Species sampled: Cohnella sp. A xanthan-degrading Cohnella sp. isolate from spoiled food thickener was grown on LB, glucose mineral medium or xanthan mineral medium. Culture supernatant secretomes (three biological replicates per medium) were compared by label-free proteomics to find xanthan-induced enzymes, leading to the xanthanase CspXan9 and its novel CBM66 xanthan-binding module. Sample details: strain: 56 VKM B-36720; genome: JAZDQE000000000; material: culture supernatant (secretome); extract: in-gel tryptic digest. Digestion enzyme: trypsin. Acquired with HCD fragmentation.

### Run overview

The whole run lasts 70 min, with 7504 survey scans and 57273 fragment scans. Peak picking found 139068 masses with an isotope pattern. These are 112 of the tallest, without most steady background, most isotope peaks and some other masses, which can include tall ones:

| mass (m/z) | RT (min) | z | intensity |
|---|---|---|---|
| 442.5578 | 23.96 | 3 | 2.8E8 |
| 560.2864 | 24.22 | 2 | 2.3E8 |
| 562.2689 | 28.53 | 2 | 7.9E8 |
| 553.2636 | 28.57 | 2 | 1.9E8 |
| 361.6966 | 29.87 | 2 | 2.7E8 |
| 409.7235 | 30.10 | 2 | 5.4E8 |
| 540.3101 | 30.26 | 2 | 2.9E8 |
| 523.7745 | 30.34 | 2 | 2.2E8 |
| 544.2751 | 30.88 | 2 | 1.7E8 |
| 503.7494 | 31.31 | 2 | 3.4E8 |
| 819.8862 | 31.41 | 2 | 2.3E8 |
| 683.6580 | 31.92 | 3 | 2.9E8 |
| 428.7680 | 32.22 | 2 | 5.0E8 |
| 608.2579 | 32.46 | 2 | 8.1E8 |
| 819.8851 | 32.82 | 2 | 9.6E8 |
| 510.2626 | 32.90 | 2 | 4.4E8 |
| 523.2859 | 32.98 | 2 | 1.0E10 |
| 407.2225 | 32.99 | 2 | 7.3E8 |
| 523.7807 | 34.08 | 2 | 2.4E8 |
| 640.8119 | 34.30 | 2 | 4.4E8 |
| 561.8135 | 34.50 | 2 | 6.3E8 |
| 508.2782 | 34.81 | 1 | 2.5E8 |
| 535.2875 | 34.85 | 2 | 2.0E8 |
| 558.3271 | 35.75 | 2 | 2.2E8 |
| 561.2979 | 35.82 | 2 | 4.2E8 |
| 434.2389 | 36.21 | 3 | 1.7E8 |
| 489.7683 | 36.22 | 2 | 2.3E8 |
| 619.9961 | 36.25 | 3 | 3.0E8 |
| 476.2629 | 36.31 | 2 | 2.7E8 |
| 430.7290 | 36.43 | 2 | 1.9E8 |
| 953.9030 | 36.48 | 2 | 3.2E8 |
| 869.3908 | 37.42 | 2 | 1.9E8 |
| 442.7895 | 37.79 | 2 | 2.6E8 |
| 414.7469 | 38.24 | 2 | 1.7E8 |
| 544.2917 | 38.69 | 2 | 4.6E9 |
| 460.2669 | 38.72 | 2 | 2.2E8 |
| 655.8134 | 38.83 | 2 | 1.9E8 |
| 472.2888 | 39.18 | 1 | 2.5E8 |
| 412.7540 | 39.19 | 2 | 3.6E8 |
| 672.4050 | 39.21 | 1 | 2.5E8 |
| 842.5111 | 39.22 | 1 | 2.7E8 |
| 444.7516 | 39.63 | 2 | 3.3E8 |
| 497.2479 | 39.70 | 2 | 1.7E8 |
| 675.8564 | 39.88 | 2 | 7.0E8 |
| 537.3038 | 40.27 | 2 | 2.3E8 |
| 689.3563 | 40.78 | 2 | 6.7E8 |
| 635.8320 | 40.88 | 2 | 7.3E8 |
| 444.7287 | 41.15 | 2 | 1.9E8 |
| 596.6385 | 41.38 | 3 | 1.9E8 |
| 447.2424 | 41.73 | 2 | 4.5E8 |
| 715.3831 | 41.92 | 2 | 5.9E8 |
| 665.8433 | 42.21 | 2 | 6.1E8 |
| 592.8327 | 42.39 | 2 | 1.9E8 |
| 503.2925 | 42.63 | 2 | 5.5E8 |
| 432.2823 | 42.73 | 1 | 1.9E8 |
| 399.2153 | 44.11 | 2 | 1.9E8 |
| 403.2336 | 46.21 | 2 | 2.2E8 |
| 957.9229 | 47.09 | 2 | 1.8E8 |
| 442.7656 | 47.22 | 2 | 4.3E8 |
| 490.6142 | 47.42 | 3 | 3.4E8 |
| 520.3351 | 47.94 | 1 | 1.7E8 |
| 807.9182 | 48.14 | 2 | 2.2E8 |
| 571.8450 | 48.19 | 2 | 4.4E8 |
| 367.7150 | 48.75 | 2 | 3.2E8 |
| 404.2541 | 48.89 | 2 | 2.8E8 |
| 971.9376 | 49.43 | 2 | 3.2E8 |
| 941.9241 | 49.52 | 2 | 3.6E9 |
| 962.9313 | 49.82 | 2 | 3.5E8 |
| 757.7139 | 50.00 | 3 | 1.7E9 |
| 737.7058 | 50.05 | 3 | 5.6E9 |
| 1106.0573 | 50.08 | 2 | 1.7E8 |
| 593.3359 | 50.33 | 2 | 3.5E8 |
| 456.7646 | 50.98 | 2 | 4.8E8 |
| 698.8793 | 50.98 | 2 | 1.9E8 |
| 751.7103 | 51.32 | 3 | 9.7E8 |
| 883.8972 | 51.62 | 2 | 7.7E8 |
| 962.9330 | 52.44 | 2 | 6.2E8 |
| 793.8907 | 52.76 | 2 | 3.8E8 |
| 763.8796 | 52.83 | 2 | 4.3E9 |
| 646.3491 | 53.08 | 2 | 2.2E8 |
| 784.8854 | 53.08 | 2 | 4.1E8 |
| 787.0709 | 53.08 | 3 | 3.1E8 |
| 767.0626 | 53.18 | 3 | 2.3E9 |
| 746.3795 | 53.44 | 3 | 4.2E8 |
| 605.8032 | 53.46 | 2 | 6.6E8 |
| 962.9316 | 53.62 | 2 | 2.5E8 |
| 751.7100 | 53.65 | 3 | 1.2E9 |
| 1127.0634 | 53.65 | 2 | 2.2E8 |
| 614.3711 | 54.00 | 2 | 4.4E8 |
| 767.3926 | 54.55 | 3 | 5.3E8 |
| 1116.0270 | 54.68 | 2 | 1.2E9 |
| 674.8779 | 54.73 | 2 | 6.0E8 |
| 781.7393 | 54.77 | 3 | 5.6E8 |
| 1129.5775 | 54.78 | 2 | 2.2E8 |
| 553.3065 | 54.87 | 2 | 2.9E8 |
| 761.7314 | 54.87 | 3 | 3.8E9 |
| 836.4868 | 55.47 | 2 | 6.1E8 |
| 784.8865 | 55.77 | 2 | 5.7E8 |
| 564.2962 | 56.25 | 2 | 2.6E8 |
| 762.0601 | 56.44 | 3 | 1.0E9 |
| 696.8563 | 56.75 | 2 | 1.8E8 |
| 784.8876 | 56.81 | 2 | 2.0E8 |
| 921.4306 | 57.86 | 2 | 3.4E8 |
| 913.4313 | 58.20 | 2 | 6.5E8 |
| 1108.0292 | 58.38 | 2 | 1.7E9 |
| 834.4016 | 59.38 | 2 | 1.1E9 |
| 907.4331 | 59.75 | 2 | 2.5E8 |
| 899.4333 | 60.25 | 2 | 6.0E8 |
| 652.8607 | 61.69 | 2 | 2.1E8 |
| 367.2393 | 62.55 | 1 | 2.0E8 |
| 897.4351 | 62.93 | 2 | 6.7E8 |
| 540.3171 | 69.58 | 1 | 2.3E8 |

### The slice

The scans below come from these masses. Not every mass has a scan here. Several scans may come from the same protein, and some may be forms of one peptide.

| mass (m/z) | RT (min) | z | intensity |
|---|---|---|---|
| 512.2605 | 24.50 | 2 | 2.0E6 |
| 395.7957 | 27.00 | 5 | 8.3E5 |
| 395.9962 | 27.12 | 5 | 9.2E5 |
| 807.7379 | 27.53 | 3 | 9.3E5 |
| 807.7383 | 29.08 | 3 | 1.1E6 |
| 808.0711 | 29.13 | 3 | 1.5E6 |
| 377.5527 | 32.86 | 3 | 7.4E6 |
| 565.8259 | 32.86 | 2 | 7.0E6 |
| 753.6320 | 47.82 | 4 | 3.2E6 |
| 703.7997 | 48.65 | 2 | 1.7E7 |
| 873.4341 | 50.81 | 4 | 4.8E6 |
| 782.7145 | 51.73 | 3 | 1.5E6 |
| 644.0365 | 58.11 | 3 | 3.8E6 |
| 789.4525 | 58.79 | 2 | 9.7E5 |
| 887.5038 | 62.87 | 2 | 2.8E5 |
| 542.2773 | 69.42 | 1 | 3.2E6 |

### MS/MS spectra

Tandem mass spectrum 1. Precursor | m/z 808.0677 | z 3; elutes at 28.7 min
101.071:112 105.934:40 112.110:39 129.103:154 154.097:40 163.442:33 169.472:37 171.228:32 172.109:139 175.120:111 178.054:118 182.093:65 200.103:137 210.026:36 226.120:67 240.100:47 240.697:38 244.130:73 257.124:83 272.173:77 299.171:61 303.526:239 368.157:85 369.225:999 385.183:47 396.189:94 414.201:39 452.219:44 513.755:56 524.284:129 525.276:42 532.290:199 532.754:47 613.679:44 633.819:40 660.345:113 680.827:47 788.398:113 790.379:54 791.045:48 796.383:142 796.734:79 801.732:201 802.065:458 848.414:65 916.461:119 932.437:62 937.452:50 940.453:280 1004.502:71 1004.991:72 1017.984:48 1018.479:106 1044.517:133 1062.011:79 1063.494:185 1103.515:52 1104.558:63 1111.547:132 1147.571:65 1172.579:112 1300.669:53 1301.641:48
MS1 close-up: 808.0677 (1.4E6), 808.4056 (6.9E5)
Best match: QAVDKPPEQQQQQQQQYPPR selected as M+1 [fairly high, 90%]
Source protein: S1 domain-containing RNA-binding protein (KB449_30880, A0ABT6TUB6, Cohnella hashimotonis)
Peak assignments: 101.07 (a1) | 172.11 (a2) | 175.12 (y1) | 182.09 (b2-18) | 200.10 (b2) | 244.13 (internal DK) | 257.12 (internal QQ) | 272.17 (y2) | 299.17 (b3) | 369.23 (y3) | 385.18 (internal QQQ) | 396.19 (b4-18) | 414.20 (b4) | 524.28 (b5-18) | 525.28 (b5-17) | 532.29 (y4) | 660.35 (y5) | 680.83 (b12-17^2) | 788.40 (y6) | 801.73 (parent-18^3) | 802.07 (parent-17^3) | 848.41 (b8-17) | 916.46 (y7) | 940.45 (y15^2) | 1004.50 (y16^2) | 1017.98 (b17-18^2) | 1018.48 (b17-17^2) | 1044.52 (y8) | 1062.01 (y17^2) | 1111.55 (y18^2) | 1172.58 (y9)

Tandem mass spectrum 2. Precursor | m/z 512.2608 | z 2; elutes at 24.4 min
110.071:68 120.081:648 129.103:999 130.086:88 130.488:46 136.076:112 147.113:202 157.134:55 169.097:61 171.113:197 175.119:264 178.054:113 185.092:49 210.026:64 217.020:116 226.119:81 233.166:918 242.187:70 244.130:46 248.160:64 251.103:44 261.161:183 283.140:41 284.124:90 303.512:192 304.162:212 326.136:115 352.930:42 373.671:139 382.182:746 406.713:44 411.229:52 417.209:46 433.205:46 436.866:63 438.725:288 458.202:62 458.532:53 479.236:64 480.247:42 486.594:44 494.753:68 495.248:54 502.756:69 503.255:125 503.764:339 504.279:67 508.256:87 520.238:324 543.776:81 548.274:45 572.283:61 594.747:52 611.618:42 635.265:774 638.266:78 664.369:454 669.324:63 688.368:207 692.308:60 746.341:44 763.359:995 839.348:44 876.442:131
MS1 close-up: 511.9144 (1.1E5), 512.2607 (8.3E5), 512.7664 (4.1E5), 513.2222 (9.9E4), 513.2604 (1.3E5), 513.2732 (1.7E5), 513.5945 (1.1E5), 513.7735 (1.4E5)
Best match: FLKDSEER [high, 99%]
Source protein: S1 domain-containing RNA-binding protein (KB449_30880, A0ABT6TUB6, Cohnella hashimotonis)
Peak assignments: 120.08 (imm. F) | 175.12 (y1) | 233.17 (a2) | 242.19 (internal LK) | 244.13 (b4-17^2) | 261.16 (b2) | 304.16 (y2) | 373.67 (y6-17^2) | 382.18 (y6^2) | 433.21 (y3) | 438.73 (y7^2) | 503.26 (parent-18^2) | 504.28 (b4) | 520.24 (y4) | 635.27 (y5) | 746.34 (y6-17) | 763.36 (y6) | 876.44 (y7)

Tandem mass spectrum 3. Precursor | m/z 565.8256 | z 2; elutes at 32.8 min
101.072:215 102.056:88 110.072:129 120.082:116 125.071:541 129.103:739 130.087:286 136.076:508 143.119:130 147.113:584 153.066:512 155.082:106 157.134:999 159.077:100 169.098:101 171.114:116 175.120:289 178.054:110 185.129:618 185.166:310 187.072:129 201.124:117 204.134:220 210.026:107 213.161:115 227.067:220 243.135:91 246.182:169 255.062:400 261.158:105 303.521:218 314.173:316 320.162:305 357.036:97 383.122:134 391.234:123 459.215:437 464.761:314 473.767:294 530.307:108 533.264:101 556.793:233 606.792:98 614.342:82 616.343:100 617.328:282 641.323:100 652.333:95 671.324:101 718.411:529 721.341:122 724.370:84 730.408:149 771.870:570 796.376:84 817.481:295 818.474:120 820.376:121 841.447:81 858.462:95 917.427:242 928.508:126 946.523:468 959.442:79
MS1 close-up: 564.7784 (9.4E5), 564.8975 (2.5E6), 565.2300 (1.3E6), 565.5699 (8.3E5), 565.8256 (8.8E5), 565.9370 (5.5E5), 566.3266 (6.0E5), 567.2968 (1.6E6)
Best match: AIEVGSKLEGK [high, 99%]
Source protein: S1 domain-containing RNA-binding protein (KB449_30880, A0ABT6TUB6, Cohnella hashimotonis)
Peak assignments: 102.06 (imm. E) | 129.10 (y1-18) | 130.09 (y1-17) | 147.11 (y1) | 157.13 (a2) | 185.13 (b2) | 204.13 (y2) | 314.17 (b3) | 464.76 (y9-18^2) | 473.77 (y9^2) | 530.31 (y10^2) | 718.41 (y7) | 817.48 (y8) | 928.51 (y9-18) | 946.52 (y9)

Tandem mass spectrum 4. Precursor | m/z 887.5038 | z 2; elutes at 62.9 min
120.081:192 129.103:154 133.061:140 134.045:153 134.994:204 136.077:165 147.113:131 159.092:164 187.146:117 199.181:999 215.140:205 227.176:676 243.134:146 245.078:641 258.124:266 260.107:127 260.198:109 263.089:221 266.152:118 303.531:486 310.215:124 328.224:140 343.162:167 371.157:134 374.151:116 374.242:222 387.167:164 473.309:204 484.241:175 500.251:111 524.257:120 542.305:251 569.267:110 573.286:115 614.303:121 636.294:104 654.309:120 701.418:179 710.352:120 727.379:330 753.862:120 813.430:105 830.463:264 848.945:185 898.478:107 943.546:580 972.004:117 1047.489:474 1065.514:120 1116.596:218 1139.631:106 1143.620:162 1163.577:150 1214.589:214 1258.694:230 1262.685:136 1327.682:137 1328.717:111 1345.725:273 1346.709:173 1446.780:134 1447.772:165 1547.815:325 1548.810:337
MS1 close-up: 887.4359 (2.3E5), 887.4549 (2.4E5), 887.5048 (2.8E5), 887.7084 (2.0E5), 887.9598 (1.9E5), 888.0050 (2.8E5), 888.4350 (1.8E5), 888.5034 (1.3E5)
Best match: IITTSDSILEEVVNLK [high, 99%]
Source protein: Flagellar hook protein FlgE (flgG, A0ABT6THA3, Cohnella hashimotonis)
Peak assignments: 129.10 (y1-18) | 147.11 (y1) | 199.18 (a2) | 227.18 (b2) | 260.20 (y2) | 310.22 (b3-18) | 328.22 (b3) | 374.24 (y3) | 473.31 (y4) | 701.42 (y6) | 813.43 (b8-18) | 830.46 (y7) | 943.55 (y8) | 1258.69 (y11) | 1345.73 (y12) | 1446.78 (y13) | 1447.77 (y13+i) | 1547.82 (y14) | 1548.81 (y14+i)

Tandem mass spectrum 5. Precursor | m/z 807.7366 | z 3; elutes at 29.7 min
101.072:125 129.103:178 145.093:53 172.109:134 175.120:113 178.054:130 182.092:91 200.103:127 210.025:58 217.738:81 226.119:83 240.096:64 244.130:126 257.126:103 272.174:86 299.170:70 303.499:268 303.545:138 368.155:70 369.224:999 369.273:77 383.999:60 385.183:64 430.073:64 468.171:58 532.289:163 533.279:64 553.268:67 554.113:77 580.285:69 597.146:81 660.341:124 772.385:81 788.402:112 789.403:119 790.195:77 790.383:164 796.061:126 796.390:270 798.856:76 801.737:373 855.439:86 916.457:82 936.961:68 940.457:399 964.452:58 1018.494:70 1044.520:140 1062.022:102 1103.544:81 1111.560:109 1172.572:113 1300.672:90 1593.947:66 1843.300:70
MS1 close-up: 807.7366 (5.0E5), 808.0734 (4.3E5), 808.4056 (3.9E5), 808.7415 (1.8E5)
Best match: QAVDKPPEQQQQQQQQYPPR [high, 99%]
Source protein: S1 domain-containing RNA-binding protein (KB449_30880, A0ABT6TUB6, Cohnella hashimotonis)
Peak assignments: 101.07 (a1) | 172.11 (a2) | 175.12 (y1) | 182.09 (b2-18) | 200.10 (b2) | 244.13 (internal DK) | 257.13 (internal QQ) | 272.17 (y2) | 299.17 (b3) | 369.22 (y3) | 385.18 (internal QQQ) | 532.29 (y4) | 660.34 (y5) | 788.40 (y6) | 801.74 (parent-18^3) | 916.46 (y7) | 936.96 (b16-17^2) | 940.46 (y15^2) | 1018.49 (b17-17^2) | 1044.52 (y8) | 1062.02 (y17^2) | 1103.54 (b10-18) | 1111.56 (y18^2) | 1172.57 (y9)

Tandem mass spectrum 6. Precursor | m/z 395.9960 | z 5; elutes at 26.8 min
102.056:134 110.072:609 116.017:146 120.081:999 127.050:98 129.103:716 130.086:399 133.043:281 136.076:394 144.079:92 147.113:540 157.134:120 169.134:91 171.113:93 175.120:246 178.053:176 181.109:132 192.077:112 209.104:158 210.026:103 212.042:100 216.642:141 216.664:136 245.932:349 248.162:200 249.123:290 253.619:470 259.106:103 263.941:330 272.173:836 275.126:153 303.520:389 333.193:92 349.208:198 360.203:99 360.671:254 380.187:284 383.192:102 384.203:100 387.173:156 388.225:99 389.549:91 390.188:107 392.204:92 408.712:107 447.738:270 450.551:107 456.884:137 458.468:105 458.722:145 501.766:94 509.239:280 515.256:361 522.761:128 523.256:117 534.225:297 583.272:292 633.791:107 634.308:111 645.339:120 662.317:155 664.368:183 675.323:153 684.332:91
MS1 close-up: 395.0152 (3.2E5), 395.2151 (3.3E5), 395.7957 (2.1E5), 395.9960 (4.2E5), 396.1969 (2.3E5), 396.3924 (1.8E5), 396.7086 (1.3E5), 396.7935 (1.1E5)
Best match: HHC[Carbamidomethyl]VPVYHHVTVC[Carbamidomethyl]TTK selected as M+1 [high, 99%]
Source protein: Spore coat protein D (KB449_09060, A0ABT6TE55, Cohnella hashimotonis)
Peak assignments: 110.07 (imm. H) | 129.10 (y1-18) | 130.09 (y1-17) | 133.04 (imm. C(cam)) | 136.08 (imm. Y) | 147.11 (y1) | 248.16 (y2) | 275.13 (b2) | 349.21 (y3) | 509.24 (y4) | 534.23 (b4) | 633.79 (b10^2) | 634.31 (internal PVYHH) | 675.32 (b11-18^2) | 684.33 (b11^2)

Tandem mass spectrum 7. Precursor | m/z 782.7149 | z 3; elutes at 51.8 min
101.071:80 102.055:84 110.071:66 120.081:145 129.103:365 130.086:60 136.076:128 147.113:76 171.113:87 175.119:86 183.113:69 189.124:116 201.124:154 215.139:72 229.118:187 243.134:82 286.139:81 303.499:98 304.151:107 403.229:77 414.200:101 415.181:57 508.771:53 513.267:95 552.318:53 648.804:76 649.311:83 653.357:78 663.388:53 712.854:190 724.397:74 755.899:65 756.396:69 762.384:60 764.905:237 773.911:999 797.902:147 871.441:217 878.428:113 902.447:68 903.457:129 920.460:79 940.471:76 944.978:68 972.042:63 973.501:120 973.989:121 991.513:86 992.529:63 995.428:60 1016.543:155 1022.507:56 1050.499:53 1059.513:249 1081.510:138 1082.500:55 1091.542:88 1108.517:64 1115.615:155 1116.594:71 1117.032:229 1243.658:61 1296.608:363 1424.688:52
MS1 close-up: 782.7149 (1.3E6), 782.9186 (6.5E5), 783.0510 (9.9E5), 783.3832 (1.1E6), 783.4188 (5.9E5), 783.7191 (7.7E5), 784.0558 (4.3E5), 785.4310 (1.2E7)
Best match: no peptide assigned

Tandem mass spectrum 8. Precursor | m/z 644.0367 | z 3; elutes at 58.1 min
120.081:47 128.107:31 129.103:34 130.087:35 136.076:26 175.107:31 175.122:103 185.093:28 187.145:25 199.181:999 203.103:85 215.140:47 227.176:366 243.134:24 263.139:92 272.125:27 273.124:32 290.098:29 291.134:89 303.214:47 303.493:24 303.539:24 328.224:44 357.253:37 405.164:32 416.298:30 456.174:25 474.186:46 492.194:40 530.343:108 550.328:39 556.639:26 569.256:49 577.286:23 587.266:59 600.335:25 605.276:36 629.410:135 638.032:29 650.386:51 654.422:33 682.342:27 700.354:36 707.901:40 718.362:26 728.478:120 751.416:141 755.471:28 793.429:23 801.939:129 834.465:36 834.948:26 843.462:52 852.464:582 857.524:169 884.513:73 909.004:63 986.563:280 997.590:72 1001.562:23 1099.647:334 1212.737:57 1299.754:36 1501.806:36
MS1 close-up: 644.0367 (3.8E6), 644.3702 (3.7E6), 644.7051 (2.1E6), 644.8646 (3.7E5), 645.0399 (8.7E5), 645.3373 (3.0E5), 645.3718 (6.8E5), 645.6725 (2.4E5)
Compared with scan 4, this peptide measures about 156.10 Da heavier. The peaks in common include scan 4's b2 and b3. Shifted by that mass: that scan's y1 to 303.21 (y2 here), y2 to 416.30 (y3 here), y3 to 530.34 (y4 here), y4 to 629.41 (y5 here), y6 to 857.52 (y7 here).
Best match: IITTSDSILEEVVNLKR [high, 99%]
Source protein: Flagellar hook protein FlgE (flgG, A0ABT6THA3, Cohnella hashimotonis)
Peak assignments: 175.11 (internal TT-28) | 175.12 (y1) | 185.09 (internal TT-18) | 187.15 (internal IT-28) | 199.18 (a2) | 203.10 (internal TT) | 215.14 (internal IT) | 227.18 (b2) | 243.13 (internal LE) | 290.10 (internal SDS) | 303.21 (y2) | 328.22 (b3) | 405.16 (internal TTSD) | 416.30 (y3) | 530.34 (y4) | 550.33 (y9^2) | 629.41 (y5) | 638.03 (parent-18^3) | 650.39 (y11^2) | 700.35 (b7-18) | 707.90 (y12^2) | 718.36 (b7) | 728.48 (y6) | 751.42 (y13^2) | 793.43 (y14-17^2) | 801.94 (y14^2) | 843.46 (y15-18^2) | 852.46 (y15^2) | 857.52 (y7) | 909.00 (y16^2) | 986.56 (y8) | 1099.65 (y9) | 1212.74 (y10) | 1299.75 (y11)

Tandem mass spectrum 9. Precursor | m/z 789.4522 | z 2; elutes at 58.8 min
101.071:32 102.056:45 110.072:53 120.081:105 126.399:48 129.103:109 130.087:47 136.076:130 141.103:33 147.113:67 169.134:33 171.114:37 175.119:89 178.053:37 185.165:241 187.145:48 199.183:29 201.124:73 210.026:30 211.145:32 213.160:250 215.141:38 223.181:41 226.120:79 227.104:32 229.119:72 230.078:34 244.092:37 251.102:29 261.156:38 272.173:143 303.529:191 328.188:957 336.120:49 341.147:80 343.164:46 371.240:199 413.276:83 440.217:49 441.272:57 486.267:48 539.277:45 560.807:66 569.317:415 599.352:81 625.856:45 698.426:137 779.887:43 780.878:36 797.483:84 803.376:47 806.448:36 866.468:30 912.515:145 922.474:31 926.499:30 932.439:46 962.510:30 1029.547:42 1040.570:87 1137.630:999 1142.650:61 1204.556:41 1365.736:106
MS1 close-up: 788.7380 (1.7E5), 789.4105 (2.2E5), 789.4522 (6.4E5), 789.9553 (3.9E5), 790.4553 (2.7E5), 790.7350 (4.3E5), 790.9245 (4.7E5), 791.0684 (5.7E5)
Best match: VLDLPQDVVLDVPR [high, 99%]
Source protein: Sporulation protein YqfC (yqfC, A0ABT6TJ90, Cohnella hashimotonis)
Peak assignments: 101.07 (imm. Q) | 175.12 (y1) | 185.17 (a2) | 201.12 (internal LD-28) | 211.15 (internal LP) | 213.16 (b2) | 226.12 (internal PQ) | 229.12 (internal LD) | 244.09 (internal QD) | 272.17 (y2) | 328.19 (b3) | 341.15 (internal PQD) | 343.16 (internal QDV) | 371.24 (y3) | 413.28 (a4) | 440.22 (internal PQDV) | 441.27 (b4) | 486.27 (y4) | 560.81 (y10-17^2) | 569.32 (y10^2) | 599.35 (y5) | 625.86 (y11^2) | 698.43 (y6) | 797.48 (y7) | 912.52 (y8) | 962.51 (b9-17) | 1040.57 (y9) | 1137.63 (y10) | 1365.74 (y12)

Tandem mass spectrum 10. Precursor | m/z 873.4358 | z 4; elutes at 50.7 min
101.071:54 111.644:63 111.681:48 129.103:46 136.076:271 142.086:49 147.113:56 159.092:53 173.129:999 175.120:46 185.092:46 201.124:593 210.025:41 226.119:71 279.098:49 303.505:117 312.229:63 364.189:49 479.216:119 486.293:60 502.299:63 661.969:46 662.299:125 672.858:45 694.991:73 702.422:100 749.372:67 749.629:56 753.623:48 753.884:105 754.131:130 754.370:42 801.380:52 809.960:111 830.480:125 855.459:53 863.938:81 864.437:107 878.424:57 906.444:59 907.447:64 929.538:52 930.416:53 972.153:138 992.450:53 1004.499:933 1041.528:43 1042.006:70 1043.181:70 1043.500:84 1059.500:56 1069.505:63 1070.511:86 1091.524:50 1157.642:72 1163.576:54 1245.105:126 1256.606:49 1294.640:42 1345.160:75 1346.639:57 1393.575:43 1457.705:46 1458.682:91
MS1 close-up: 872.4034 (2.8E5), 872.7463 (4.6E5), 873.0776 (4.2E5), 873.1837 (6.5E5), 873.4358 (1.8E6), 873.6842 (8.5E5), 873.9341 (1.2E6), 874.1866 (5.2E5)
Best match: TVYDPPQTVYEDYYHPQHVEVVQTVEVVR selected as M+1 [high, 99%]
Source protein: Spore coat protein D (KB449_09060, A0ABT6TE55, Cohnella hashimotonis)
Peak assignments: 101.07 (imm. Q) | 136.08 (imm. Y) | 173.13 (a2) | 175.12 (y1) | 201.12 (b2) | 226.12 (internal PQ) | 279.10 (internal YD) | 364.19 (b3) | 479.22 (b4) | 502.30 (y4) | 702.42 (y6) | 801.38 (b7) | 809.96 (y14^2) | 830.48 (y7) | 929.54 (y8) | 972.15 (y24^3) | 1004.50 (y25^3) | 1041.53 (y17^2) | 1157.64 (y10) | 1163.58 (y19^2) | 1245.11 (y20^2) | 1294.64 (y21^2) | 1345.16 (y22^2) | 1457.71 (y24^2)

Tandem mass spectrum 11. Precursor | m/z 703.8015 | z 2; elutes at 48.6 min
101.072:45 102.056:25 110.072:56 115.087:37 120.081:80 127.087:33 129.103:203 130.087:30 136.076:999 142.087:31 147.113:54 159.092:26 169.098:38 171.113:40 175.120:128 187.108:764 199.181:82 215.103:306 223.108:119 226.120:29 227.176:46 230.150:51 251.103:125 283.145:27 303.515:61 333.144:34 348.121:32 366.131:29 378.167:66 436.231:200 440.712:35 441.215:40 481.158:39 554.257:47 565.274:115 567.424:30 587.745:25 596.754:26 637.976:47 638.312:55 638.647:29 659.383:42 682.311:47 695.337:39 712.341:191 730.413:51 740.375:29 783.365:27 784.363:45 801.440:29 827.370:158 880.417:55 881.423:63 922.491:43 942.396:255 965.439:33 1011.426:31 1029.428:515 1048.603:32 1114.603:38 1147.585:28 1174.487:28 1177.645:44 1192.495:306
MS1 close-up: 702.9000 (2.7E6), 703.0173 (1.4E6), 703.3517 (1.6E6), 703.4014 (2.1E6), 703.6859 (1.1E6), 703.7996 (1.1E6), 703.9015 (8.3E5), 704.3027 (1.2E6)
Best match: DVYSDDFEGGFR [high, 99%]
Source protein: Spore coat protein D (KB449_09060, A0ABT6TE55, Cohnella hashimotonis)
Peak assignments: 102.06 (imm. E) | 120.08 (imm. F) | 136.08 (imm. Y) | 175.12 (y1) | 187.11 (a2) | 215.10 (b2) | 223.11 (internal YS-28) | 251.10 (internal YS) | 348.12 (internal YSD-18) | 366.13 (internal YSD) | 378.17 (b3) | 436.23 (y4) | 481.16 (internal YSDD) | 565.27 (y5) | 587.75 (y10-18^2) | 596.75 (y10^2) | 712.34 (y6) | 827.37 (y7) | 942.40 (y8) | 1011.43 (y9-18) | 1029.43 (y9) | 1174.49 (y10-18) | 1192.50 (y10)

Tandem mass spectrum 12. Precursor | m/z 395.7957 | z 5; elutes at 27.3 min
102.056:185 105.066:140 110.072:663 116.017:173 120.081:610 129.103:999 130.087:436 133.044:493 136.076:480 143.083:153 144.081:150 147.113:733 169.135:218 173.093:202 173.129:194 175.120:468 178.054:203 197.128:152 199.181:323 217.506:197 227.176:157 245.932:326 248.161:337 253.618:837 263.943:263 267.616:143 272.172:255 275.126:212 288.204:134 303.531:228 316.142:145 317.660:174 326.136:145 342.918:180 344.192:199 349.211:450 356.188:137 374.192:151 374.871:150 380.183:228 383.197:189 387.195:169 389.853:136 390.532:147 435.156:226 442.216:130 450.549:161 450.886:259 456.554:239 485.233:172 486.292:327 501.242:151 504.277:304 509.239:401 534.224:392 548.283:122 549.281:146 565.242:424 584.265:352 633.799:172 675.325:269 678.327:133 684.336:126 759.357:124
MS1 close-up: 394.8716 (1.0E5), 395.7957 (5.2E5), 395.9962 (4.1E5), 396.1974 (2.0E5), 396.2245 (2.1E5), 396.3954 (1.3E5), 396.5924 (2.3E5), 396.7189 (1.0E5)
Best match: HHC[Carbamidomethyl]VPVYHHVTVC[Carbamidomethyl]TTK [high, 99%]
Source protein: Spore coat protein D (KB449_09060, A0ABT6TE55, Cohnella hashimotonis)
Peak assignments: 110.07 (imm. H) | 129.10 (y1-18) | 130.09 (y1-17) | 133.04 (imm. C(cam)) | 136.08 (imm. Y) | 147.11 (y1) | 248.16 (y2) | 267.62 (b4^2) | 275.13 (b2) | 316.14 (b5^2) | 349.21 (y3) | 374.19 (internal HHV) | 435.16 (b3) | 456.55 (b11^3) | 509.24 (y4) | 534.22 (b4) | 584.27 (b9^2) | 633.80 (b10^2) | 675.33 (b11-18^2)

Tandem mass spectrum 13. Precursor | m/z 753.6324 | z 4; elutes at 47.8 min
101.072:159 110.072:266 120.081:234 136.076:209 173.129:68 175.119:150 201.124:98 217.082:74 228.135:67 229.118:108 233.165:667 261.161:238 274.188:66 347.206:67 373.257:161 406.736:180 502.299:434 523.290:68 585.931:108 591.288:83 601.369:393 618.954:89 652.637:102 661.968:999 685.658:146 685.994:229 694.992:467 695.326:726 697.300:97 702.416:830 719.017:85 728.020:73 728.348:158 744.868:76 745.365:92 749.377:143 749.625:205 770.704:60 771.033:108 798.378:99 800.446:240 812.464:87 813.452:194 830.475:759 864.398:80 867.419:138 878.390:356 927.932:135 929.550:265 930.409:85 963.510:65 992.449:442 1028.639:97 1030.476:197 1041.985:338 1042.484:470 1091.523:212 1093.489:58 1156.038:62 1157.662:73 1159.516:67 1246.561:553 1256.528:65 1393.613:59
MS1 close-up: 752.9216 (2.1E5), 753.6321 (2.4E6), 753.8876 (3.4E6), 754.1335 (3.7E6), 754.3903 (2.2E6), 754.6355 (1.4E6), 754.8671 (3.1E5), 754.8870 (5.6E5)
Best match: PPQTVYEDYYHPQHVEVVQTVEVVR [high, 99%]
Source protein: Spore coat protein D (KB449_09060, A0ABT6TE55, Cohnella hashimotonis)
Peak assignments: 101.07 (imm. Q) | 110.07 (imm. H) | 136.08 (imm. Y) | 173.13 (internal TV-28) | 175.12 (y1) | 201.12 (internal TV) | 228.14 (internal VQ) | 229.12 (internal VE) | 274.19 (y2) | 373.26 (y3) | 406.74 (y7-18^2) | 502.30 (y4) | 523.29 (b5) | 585.93 (b14^3) | 591.29 (internal PQHVE) | 601.37 (y5) | 618.95 (b15^3) | 661.97 (b16^3) | 694.99 (b17^3) | 695.33 (b17^3+i) | 697.30 (b11^2) | 702.42 (y6) | 728.02 (b18^3) | 728.35 (b18^3+i) | 749.38 (parent-17^4) | 749.63 (parent-17^4+i) | 770.70 (b19^3) | 771.03 (b19^3+i) | 798.38 (b7-17) | 812.46 (y7-18) | 813.45 (y7-17) | 830.48 (y7) | 878.39 (b14^2) | 927.93 (b15^2) | 929.55 (y8) | 992.45 (b16^2) | 1041.99 (b17^2) | 1042.48 (b17^2+i) | 1091.52 (b18^2) | 1093.49 (b9) | 1157.66 (y10) | 1393.61 (b11)

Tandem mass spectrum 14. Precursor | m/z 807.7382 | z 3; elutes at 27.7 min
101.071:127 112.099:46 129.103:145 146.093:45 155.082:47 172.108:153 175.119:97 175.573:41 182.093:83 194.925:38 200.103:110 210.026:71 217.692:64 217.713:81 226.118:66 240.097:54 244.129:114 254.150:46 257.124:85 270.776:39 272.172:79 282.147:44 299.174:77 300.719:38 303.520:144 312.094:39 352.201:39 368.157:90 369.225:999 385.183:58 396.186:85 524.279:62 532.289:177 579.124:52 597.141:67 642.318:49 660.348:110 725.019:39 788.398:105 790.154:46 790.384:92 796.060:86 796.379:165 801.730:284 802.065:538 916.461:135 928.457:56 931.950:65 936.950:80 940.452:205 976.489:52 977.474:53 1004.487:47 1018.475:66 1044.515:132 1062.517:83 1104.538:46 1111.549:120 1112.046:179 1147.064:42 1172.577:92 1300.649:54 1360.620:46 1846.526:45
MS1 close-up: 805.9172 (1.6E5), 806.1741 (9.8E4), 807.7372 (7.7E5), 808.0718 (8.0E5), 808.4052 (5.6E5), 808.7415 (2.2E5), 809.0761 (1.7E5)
The same precursor as scan 5, but 2 min earlier. The peaks in common include scan 5's y4, y5, y6, y7, y8, y9, y15^2 and y18^2.
Best match: QAVDKPPEQQQQQQQQYPPR [high, 99%]
Source protein: S1 domain-containing RNA-binding protein (KB449_30880, A0ABT6TUB6, Cohnella hashimotonis)
Peak assignments: 101.07 (a1) | 172.11 (a2) | 175.12 (y1) | 182.09 (b2-18) | 200.10 (b2) | 244.13 (internal DK) | 257.12 (internal QQ) | 272.17 (y2) | 282.15 (b3-17) | 299.17 (b3) | 352.20 (y3-17) | 369.23 (y3) | 385.18 (internal QQQ) | 396.19 (b4-18) | 524.28 (b5-18) | 532.29 (y4) | 642.32 (y10-17^2) | 660.35 (y5) | 788.40 (y6) | 801.73 (parent-18^3) | 802.07 (parent-17^3) | 916.46 (y7) | 931.95 (y15-17^2) | 936.95 (b16-17^2) | 940.45 (y15^2) | 976.49 (b9-17) | 1004.49 (y16^2) | 1018.48 (b17-17^2) | 1044.52 (y8) | 1104.54 (b10-17) | 1111.55 (y18^2) | 1112.05 (y18^2+i) | 1147.06 (y19^2) | 1172.58 (y9) | 1300.65 (y10)

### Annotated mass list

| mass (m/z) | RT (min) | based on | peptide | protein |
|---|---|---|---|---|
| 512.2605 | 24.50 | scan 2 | FLKDSEER | S1 domain-containing RNA-binding protein (A0ABT6TUB6) |
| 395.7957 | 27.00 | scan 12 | HHC[Carbamidomethyl]VPVYHHVTVC[Carbamidomethyl]TTK | Spore coat protein D (A0ABT6TE55) |
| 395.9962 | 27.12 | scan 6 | HHC[Carbamidomethyl]VPVYHHVTVC[Carbamidomethyl]TTK selected as M+1 | Spore coat protein D (A0ABT6TE55) |
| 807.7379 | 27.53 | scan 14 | QAVDKPPEQQQQQQQQYPPR | S1 domain-containing RNA-binding protein (A0ABT6TUB6) |
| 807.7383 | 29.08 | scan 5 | QAVDKPPEQQQQQQQQYPPR | S1 domain-containing RNA-binding protein (A0ABT6TUB6) |
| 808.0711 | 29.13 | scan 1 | QAVDKPPEQQQQQQQQYPPR selected as M+1 | S1 domain-containing RNA-binding protein (A0ABT6TUB6) |
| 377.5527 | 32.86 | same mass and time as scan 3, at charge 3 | AIEVGSKLEGK | S1 domain-containing RNA-binding protein (A0ABT6TUB6) |
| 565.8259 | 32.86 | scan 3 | AIEVGSKLEGK | S1 domain-containing RNA-binding protein (A0ABT6TUB6) |
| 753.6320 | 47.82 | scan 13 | PPQTVYEDYYHPQHVEVVQTVEVVR | Spore coat protein D (A0ABT6TE55) |
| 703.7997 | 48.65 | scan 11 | DVYSDDFEGGFR | Spore coat protein D (A0ABT6TE55) |
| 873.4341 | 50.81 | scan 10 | TVYDPPQTVYEDYYHPQHVEVVQTVEVVR selected as M+1 | Spore coat protein D (A0ABT6TE55) |
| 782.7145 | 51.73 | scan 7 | unlabelled | - |
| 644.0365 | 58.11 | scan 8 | IITTSDSILEEVVNLKR | flgG |
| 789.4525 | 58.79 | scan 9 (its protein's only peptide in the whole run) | VLDLPQDVVLDVPR | yqfC (rests on one peptide) |
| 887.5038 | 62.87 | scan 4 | IITTSDSILEEVVNLK | flgG |
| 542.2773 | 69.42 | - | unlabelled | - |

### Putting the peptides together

- Scans 1, 2, 3, 5 and 14: 3 peptides of S1 domain-containing RNA-binding protein (KB449_30880, A0ABT6TUB6, Cohnella hashimotonis). These scans cover residues 2-12, 75-94 and 125-132 of its 152 residues.
- Scans 4 and 8: 2 peptides of Flagellar hook protein FlgE (flgG, A0ABT6THA3, Cohnella hashimotonis). These scans cover residues 258-274 of its 274 residues.
- Scans 6, 10, 11, 12 and 13: 4 peptides of Spore coat protein D (KB449_09060, A0ABT6TE55, Cohnella hashimotonis). These scans cover residues 11-39 and 41-68 of its 80 residues.